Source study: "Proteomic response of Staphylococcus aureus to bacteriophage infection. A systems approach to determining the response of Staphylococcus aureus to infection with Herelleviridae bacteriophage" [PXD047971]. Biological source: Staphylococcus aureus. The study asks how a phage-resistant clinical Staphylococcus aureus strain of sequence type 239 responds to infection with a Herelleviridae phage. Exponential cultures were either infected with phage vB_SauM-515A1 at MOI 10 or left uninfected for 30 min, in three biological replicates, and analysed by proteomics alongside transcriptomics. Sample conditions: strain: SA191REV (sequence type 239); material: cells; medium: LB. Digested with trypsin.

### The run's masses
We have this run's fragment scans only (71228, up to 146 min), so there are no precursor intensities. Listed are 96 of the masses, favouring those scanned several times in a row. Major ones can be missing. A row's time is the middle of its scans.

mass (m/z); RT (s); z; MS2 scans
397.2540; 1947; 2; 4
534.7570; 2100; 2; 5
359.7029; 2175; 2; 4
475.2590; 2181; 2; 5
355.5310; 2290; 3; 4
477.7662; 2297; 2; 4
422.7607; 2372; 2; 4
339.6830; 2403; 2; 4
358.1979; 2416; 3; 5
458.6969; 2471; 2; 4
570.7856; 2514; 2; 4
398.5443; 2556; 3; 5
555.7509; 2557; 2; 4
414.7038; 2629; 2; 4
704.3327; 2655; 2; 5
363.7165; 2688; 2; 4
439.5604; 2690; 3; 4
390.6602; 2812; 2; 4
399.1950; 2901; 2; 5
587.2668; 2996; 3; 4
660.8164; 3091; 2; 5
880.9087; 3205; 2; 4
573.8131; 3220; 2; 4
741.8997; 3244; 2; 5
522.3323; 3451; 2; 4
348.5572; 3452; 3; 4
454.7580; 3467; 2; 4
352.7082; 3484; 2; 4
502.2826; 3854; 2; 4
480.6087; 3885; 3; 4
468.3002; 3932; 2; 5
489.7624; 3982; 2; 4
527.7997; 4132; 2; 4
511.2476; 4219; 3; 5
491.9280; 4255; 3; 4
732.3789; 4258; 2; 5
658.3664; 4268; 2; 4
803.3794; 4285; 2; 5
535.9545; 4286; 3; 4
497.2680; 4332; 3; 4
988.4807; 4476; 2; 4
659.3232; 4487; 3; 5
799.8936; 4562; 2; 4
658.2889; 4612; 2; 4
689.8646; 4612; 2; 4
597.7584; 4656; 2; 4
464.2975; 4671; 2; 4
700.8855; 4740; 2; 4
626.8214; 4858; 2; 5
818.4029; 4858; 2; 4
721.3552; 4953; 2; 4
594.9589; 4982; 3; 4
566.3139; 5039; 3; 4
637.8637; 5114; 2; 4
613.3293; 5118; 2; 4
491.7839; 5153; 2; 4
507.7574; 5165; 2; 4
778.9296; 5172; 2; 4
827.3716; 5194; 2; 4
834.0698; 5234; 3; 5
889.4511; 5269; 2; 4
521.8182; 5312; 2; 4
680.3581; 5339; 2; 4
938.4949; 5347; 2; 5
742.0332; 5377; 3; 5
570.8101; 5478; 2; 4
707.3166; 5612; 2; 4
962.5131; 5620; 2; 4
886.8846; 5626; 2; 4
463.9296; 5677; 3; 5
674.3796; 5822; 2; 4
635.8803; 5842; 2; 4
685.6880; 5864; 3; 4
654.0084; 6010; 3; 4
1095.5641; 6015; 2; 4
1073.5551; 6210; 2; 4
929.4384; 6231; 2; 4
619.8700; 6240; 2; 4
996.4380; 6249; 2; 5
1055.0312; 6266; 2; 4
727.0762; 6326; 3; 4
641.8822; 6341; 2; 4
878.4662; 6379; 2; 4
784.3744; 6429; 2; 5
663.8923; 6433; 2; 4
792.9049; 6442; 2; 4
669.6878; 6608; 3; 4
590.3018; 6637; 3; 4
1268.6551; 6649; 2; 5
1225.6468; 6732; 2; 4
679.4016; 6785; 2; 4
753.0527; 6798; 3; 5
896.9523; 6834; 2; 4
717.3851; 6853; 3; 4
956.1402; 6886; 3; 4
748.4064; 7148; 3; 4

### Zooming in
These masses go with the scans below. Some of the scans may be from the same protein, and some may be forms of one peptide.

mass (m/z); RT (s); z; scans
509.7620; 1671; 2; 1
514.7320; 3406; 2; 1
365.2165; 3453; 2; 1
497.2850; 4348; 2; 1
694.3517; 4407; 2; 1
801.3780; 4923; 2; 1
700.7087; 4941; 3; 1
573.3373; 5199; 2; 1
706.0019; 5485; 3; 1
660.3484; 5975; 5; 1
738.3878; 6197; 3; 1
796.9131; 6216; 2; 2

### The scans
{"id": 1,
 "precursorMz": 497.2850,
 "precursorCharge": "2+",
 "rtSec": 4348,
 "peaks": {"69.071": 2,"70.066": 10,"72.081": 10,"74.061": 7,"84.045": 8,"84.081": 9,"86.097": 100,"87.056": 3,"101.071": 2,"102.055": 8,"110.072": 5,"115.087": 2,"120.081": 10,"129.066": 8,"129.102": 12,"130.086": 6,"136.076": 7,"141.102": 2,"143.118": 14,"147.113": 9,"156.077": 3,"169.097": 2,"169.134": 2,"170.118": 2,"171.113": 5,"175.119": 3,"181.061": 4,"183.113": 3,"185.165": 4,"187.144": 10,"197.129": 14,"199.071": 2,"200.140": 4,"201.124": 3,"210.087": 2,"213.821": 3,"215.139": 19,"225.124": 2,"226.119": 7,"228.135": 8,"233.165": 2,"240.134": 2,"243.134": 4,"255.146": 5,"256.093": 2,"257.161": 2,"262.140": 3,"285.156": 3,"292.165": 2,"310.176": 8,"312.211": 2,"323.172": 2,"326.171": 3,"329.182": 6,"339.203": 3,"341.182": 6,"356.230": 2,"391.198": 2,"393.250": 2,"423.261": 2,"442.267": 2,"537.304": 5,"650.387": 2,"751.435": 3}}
Annotation: 147.11 is y1 +K, 310.18 is y2 +Y, 423.26 is y3 +I, 329.18 is b3 +KEA, 442.27 is b4 +I, 129.10 is y1-H2O, 130.09 is y1-NH3, 292.17 is y2-H2O, 240.13 is b2-H2O, 84.05 is E-H2O immonium, 84.08 is K-NH3 immonium, 86.10 is L/I immonium, 102.06 is E immonium, 136.08 is Y immonium
Candidates:
1. KEAIEIYK (prob. 70%)

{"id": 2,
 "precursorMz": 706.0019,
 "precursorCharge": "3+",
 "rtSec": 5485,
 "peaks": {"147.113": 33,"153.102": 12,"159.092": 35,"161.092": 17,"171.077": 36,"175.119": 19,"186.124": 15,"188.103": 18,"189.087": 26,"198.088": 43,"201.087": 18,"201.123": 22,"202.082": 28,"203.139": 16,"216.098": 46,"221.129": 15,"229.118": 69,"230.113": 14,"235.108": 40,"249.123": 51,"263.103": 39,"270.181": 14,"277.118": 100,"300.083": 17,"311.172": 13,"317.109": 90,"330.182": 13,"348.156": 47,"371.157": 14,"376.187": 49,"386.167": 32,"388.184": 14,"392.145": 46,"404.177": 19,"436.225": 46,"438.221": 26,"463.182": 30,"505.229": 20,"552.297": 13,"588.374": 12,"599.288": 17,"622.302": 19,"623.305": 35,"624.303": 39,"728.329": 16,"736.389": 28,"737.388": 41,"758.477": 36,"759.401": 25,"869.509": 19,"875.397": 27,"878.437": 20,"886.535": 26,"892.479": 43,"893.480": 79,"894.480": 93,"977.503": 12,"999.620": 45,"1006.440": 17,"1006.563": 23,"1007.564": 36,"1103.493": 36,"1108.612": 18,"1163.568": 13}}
Annotation: 175.12 is y1 +R, 599.29 is y5, 728.33 is y6 +E, 875.40 is y7 +F, 1006.44 is y8 +M, 1103.49 is y9 +P, 552.30 is b5, 159.09 is W immonium
Candidates:
1. LLHGMWQFPMFESEHAR (prob. 90%)

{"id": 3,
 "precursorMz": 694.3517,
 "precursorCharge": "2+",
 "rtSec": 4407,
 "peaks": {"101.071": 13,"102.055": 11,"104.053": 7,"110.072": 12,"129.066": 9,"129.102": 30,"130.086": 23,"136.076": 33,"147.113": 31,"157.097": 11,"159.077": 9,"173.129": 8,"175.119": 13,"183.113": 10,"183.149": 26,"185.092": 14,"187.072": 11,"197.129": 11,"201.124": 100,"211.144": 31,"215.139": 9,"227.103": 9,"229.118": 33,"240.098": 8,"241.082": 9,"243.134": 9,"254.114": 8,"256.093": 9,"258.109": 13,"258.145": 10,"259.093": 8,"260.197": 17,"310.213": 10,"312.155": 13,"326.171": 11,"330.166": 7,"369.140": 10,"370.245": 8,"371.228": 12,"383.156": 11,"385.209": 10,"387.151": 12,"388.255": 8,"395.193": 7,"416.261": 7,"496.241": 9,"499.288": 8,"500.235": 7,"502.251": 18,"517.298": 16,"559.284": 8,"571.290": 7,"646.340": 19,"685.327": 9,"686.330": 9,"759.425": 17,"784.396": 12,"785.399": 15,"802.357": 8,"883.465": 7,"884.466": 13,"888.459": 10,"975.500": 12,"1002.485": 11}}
Annotation: 147.11 is y1 +K, 260.20 is y2 +I, 388.26 is y3 +Q, 517.30 is y4 +E, 646.34 is y5 +E, 759.43 is y6 +I, 888.46 is y7 +E, 975.50 is y8 +S, 229.12 is b2 +DL, 330.17 is b3 +T, 500.24 is b5 +T(-18.01)S, 129.10 is y1-H2O, 130.09 is y1-NH3, 370.25 is y3-H2O, 371.23 is y3-NH3, 499.29 is y4-H2O, 571.29 is y10-H2O++, 312.16 is b3-H2O, 395.19 is b4-H2O, 201.12 is a2, 369.14 is int(EEQ-H2O), 385.21 is int(LTT(-18.01)S), 387.15 is int(EEQ), 101.07 is Q immonium, 102.06 is E immonium
Candidates:
1. DLTT(-18.01)SEIEEQIK (prob. 85%)
2. DLT(-18.01)TSEIEEQIK (prob. 5%)

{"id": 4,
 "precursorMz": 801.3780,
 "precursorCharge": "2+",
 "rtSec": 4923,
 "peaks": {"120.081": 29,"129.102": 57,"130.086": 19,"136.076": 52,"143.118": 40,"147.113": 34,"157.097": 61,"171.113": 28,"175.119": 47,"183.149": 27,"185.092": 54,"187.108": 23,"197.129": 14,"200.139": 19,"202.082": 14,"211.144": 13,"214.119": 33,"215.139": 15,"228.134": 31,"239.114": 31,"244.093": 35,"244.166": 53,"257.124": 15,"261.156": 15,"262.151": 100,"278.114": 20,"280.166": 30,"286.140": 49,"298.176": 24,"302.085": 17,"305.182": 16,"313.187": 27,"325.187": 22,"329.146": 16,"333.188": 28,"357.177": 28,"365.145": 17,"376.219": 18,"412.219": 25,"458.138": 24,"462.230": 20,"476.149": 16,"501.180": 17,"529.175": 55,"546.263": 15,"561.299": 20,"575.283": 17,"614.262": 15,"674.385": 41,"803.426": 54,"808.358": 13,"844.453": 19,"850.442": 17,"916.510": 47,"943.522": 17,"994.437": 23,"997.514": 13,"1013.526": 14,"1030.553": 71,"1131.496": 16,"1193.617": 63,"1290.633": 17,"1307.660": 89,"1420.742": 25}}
Annotation: 175.12 is y1 +R, 546.26 is y4 +ENQ, 808.36 is y6 +FD, 994.44 is y7 +W, 1131.50 is y8 +H, 244.09 is b2 +EN, 357.18 is b3 +L, 120.08 is F immonium
Candidates:
1. ENLIHWFDENQR with an M+1 precursor (prob. 85%)

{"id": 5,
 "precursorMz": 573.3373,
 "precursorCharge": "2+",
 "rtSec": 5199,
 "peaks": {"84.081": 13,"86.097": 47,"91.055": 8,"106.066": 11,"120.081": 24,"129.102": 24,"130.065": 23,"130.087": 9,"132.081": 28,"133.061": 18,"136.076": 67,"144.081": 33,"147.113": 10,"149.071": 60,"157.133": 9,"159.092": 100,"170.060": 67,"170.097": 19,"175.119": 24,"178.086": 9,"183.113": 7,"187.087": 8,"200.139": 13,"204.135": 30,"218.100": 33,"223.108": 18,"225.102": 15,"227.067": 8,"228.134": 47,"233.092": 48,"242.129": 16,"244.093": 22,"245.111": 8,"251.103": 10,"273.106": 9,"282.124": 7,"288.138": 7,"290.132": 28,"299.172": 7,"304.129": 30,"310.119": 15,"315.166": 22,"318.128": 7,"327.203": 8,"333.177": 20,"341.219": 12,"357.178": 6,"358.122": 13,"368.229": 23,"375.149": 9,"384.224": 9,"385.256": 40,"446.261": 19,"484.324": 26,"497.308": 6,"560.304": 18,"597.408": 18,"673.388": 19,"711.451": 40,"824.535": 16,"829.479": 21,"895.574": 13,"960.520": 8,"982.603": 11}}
Annotation: 175.12 is y1 +R, 385.26 is y3 +PI, 484.32 is y4 +V, 597.41 is y5 +L, 711.45 is y6 +N, 824.54 is y7 +L, 895.57 is y8 +A, 982.60 is y9 +S, 251.10 is b2 +YS, 368.23 is y3-NH3, 233.09 is b2-H2O, 304.13 is b3-H2O, 223.11 is a2, 299.17 is int(ALN), 327.20 is int(NLV), 341.22 is int(LNL), 86.10 is L/I immonium, 136.08 is Y immonium
Candidates:
1. YSALNLVPIR (prob. 99%)
Likely also present: WMGVLNLEGK [z=2] - 147.11 is y1, 204.14 is y2, 318.13 is b2, 333.18 is y3, 375.15 is b3, 446.26 is y4, 560.30 is y5, 673.39 is y6, 829.48 is y8, 960.52 is y9

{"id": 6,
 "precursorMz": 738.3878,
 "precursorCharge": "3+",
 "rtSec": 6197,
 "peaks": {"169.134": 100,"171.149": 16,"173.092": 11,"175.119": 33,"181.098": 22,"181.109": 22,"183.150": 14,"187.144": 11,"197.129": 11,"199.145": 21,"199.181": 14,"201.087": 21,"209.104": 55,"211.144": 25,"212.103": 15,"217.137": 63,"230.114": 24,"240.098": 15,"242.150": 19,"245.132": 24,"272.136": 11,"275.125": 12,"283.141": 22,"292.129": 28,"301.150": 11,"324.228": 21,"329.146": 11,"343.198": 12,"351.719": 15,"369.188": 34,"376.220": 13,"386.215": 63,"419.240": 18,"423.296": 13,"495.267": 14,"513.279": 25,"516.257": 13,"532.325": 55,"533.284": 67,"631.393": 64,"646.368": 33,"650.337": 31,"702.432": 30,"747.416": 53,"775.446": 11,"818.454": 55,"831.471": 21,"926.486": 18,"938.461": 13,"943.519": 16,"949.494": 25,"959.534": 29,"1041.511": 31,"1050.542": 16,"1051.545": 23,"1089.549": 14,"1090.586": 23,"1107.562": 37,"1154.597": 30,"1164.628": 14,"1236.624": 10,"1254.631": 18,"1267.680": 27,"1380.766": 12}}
Annotation: 175.12 is y1 +R, 386.22 is y3 +PN, 533.28 is y4 +F, 646.37 is y5 +L, 747.42 is y6 +T, 818.45 is y7 +A, 949.49 is y8 +M, 1050.54 is y9 +T, 1107.56 is y10 +G, 1254.63 is y11 +F, 209.10 is b2 +HA, 419.24 is b4 +PL, 532.33 is b5 +I, 631.39 is b6 +V, 702.43 is b7 +A, 351.72 is b7++, 831.47 is b8 +E, 959.53 is b9 +Q, 272.14 is y2-NH3, 369.19 is y3-NH3, 516.26 is y4-NH3, 1089.55 is y10-H2O, 1236.62 is y11-H2O, 181.11 is a2, 173.09 is int(AT), 183.15 is int(PL-CO), 201.09 is int(AE), 211.14 is int(PL), 212.10 is int(PN), 324.23 is int(PLI), 329.15 is int(AEQ), 423.30 is int(PLIV)
Candidates:
1. HAPLIVAEQFGTMATLFPNR (prob. 99%)

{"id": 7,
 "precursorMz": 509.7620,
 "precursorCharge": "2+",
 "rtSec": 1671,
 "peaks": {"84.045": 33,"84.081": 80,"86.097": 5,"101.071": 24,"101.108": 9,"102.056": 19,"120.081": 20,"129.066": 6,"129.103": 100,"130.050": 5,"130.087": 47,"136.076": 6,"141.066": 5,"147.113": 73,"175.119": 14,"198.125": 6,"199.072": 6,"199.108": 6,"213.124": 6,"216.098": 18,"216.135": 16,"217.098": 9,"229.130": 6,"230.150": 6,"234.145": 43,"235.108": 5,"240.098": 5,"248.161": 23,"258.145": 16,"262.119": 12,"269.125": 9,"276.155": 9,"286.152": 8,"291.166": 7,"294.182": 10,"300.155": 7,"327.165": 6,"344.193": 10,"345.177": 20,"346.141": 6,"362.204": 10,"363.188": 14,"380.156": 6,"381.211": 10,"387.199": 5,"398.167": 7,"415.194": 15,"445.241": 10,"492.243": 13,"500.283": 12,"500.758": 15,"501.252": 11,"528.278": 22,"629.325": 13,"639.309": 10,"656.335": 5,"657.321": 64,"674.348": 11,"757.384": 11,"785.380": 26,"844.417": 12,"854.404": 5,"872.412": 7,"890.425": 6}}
Annotation: 147.11 is y1 +K, 234.15 is y2 +S, 362.20 is y3 +Q, 445.24 is y7++, 286.15 is b2 +ER, 415.19 is b3 +E, 528.28 is b4 +I, 657.32 is b5 +E, 785.38 is b6 +Q, 872.41 is b7 +S, 129.10 is y1-H2O, 130.09 is y1-NH3, 216.14 is y2-H2O, 344.19 is y3-H2O, 345.18 is y3-NH3, 269.13 is b2-NH3, 398.17 is b3-NH3, 639.31 is b5-H2O, 854.40 is b7-H2O, 102.06 is a1, 387.20 is a3, 500.28 is a4, 629.33 is a5, 757.38 is a6, 844.42 is a7, 500.76 is precursor-H2O++, 501.25 is precursor-NH3++, 216.10 is int(QS), 84.05 is E-H2O immonium, 84.08 is K-NH3 immonium, 86.10 is L/I immonium, 101.07 is Q immonium, 101.11 is K immonium
Candidates:
1. EREIEQSK (prob. 99%)

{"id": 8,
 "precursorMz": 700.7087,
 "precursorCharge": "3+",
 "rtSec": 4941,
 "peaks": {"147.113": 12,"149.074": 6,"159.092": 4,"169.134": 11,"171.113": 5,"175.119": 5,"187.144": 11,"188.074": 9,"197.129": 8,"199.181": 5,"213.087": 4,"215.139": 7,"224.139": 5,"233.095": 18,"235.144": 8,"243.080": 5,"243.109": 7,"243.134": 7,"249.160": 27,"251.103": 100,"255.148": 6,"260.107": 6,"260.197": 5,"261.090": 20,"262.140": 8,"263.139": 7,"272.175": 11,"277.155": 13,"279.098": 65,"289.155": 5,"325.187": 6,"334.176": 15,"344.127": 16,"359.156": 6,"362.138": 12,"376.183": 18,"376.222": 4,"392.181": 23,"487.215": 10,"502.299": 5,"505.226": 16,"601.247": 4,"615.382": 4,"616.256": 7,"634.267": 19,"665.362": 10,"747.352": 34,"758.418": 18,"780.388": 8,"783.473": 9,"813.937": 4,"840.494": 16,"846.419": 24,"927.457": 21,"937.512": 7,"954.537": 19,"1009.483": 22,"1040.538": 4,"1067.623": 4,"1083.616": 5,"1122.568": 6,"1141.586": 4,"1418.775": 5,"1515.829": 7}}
Annotation: 175.12 is y1 +R, 272.18 is y2 +P, 1083.62 is y9, 1418.78 is y12 +PTH, 1515.83 is y13 +P, 758.42 is y13++, 260.11 is b2 +MQ, 255.15 is y2-NH3, 235.14 is y4-NH3++, 813.94 is y14-NH3++, 243.08 is b2-NH3
Candidates:
1. MQPVQPPTHELQNILTPR with an M+1 precursor (prob. 85%)

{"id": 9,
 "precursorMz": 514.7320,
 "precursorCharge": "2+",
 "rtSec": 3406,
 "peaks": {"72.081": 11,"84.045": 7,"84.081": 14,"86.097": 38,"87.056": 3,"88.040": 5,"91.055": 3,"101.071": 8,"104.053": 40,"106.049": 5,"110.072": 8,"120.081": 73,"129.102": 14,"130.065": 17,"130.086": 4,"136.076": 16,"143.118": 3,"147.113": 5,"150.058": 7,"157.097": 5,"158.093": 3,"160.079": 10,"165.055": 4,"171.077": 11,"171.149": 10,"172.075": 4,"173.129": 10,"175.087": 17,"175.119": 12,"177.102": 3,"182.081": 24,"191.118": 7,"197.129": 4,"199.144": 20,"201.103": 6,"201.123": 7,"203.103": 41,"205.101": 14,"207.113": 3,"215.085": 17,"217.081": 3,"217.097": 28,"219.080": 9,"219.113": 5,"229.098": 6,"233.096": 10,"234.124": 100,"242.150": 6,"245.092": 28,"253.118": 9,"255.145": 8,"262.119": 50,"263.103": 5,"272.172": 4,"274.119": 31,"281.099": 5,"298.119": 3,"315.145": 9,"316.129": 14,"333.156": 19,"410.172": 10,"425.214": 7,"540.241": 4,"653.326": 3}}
Annotation: 175.12 is y1 +R, 425.21 is y3 +SY, 540.24 is y4 +D, 653.33 is y5 +L, 158.09 is y1-NH3, 88.04 is a1, 219.08 is a2, 84.05 is Q-NH3 immonium, 86.10 is L/I immonium, 101.07 is Q immonium, 104.05 is M immonium, 136.08 is Y immonium
Candidates:
1. DMQLDSYR with an M+1 precursor (prob. 55%)

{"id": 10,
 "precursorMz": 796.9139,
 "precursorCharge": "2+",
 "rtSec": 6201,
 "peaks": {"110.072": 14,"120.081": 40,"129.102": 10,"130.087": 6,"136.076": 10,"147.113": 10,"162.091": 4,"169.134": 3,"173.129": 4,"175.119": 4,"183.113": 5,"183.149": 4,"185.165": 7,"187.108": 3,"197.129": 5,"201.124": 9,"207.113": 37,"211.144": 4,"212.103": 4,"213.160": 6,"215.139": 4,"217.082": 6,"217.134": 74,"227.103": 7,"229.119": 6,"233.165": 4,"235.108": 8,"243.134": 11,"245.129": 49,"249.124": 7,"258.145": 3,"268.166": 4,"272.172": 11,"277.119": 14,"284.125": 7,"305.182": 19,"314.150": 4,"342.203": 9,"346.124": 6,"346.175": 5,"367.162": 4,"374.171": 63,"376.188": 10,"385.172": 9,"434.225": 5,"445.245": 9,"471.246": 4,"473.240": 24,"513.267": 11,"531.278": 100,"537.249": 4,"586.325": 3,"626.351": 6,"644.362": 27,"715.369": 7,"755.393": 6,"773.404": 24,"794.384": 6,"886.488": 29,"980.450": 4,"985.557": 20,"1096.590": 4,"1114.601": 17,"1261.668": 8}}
Annotation: 147.11 is y1 +K, 305.18 is y3 +GT, 434.23 is y4 +E, 531.28 is y5 +P, 644.36 is y6 +L, 773.40 is y7 +E, 886.49 is y8 +I, 985.56 is y9 +V, 1114.60 is y10 +E, 1261.67 is y11 +F, 235.11 is b2 +SF, 129.10 is y1-H2O, 130.09 is y1-NH3, 513.27 is y5-H2O, 626.35 is y6-H2O, 755.39 is y7-H2O, 1096.59 is y10-H2O, 314.15 is b3-H2O, 207.11 is a2, 183.15 is int(LP-CO), 185.17 is int(VI-CO), 201.12 is int(EV-CO), 211.14 is int(LP), 213.16 is int(VI), 215.14 is int(IE-CO), 217.13 is int(FP-CO), 227.10 is int(PE), 229.12 is int(EV), 243.13 is int(IE), 245.13 is int(FP), 249.12 is int(FE-CO), 277.12 is int(FE), 284.13 is int(PEG), 342.20 is int(EVI), 374.17 is int(PFE), 376.19 is int(FEV), 385.17 is int(PEGT), 471.25 is int(EVIE), 473.24 is int(PFEV), 586.33 is int(PFEVI), 715.37 is int(PFEVIE), 120.08 is F immonium
Candidates:
1. SFPFEVIELPEGTK (prob. 99%)

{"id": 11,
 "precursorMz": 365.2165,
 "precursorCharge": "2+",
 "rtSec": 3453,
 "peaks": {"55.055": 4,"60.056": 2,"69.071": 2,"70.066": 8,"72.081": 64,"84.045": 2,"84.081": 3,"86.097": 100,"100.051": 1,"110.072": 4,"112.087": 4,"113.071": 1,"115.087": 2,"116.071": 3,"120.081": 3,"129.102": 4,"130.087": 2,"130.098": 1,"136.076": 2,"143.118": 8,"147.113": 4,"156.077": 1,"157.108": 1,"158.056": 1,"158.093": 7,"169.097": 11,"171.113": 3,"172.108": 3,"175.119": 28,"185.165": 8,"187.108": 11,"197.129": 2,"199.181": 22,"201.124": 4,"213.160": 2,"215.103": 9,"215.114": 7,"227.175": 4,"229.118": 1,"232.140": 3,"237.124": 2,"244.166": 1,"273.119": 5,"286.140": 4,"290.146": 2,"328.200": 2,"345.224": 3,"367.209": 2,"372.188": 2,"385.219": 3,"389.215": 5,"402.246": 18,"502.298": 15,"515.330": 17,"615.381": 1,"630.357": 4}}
Annotation: 175.12 is y1 +R, 232.14 is y2 +G, 345.22 is y3 +L, 402.25 is y4 +G, 515.33 is y5 +L, 630.36 is y6 +D, 215.10 is b2 +VD, 157.11 is y1-H2O, 158.09 is y1-NH3, 215.11 is y2-NH3, 328.20 is y3-NH3, 385.22 is y4-NH3, 187.11 is a2, 143.12 is int(LG-CO), 171.11 is int(LG), 201.12 is int(DL-CO), 229.12 is int(DL), 286.14 is int(DLG), 72.08 is V immonium, 86.10 is L/I immonium, 112.09 is R-NH3 immonium
Candidates:
1. VDLGLGR (prob. 99%)

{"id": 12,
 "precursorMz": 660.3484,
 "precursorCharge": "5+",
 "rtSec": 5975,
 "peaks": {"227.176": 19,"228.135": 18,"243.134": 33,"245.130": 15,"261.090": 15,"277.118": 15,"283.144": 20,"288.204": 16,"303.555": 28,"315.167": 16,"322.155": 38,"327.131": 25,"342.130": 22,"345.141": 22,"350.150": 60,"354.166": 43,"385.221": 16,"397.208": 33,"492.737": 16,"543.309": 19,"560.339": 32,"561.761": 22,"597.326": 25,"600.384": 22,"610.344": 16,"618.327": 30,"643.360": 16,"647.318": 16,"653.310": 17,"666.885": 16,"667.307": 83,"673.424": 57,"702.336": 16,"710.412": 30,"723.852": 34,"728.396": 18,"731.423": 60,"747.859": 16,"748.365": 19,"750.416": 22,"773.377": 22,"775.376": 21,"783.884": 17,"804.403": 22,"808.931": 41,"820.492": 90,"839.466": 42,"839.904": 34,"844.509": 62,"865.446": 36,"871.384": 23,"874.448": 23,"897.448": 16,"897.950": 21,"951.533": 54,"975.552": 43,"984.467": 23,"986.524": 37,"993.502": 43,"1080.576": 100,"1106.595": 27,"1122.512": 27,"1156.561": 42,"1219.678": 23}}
Annotation: 385.22 is y3 +HTK, 728.40 is y6 +TLE, 865.45 is y7 +H, 993.50 is y8 +Q, 1106.60 is y9 +I, 1219.68 is y10 +L, 610.34 is y10++, 666.89 is y11++ +L, 350.15 is b2 +YW, 1122.51 is b9, 561.76 is b9++, 667.31 is b11++ +PN, 723.85 is b12++ +L, 773.38 is b13++ +V, 322.16 is a2
Candidates:
1. YWIAEHHNAPNLVSSATALLIQHTLEHTK with an M+3 precursor (prob. 90%)

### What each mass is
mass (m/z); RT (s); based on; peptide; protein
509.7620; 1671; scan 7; EREIEQSK; rpmC
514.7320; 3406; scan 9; DMQLDSYR with an M+1 precursor (uncertain); Luciferase-like domain-containing protein (A0AA40JMQ0), if the peptide is right
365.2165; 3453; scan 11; VDLGLGR; Luciferase-like domain-containing protein (A0AA40JMQ0)
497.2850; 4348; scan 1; KEAIEIYK (uncertain); Luciferase-like domain-containing protein (A0AA40JMQ0), if the peptide is right
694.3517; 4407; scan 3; DLTT(-18.01)SEIEEQIK (site uncertain); rpmC
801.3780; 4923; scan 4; ENLIHWFDENQR with an M+1 precursor; Adenine DNA glycosylase (A0AA40JNA0)
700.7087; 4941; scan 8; MQPVQPPTHELQNILTPR with an M+1 precursor; Luciferase-like domain-containing protein (A0AA40JMQ0)
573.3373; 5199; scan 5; YSALNLVPIR; Luciferase-like domain-containing protein (A0AA40JMQ0)
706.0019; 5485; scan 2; LLHGMWQFPMFESEHAR; Adenine DNA glycosylase (A0AA40JNA0)
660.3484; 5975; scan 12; YWIAEHHNAPNLVSSATALLIQHTLEHTK with an M+3 precursor; Luciferase-like domain-containing protein (A0AA40JMQ0)
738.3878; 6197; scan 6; HAPLIVAEQFGTMATLFPNR; Luciferase-like domain-containing protein (A0AA40JMQ0)
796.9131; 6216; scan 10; SFPFEVIELPEGTK; Phosphatidylethanolamine-binding protein (A0AB73FNZ9)

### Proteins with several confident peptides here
- Scans 2 and 4: 2 peptides of Adenine DNA glycosylase (QU38_07230, A0AA40JNA0). These scans cover residues 9-20 and 253-269 of its 345 residues.
- Scans 3 and 7: 2 peptides of Large ribosomal subunit protein uL29 (rpmC, P66172). These scans cover residues 8-19 and 59-66 of its 69 residues.
- Scans 5, 6, 8, 11 and 12: 5 peptides of Luciferase-like domain-containing protein (QU38_08815, A0AA40JMQ0). These scans cover residues 5-14, 41-69, 83-109 and 251-268 of its 339 residues. Scans 1 and 9 may belong here too.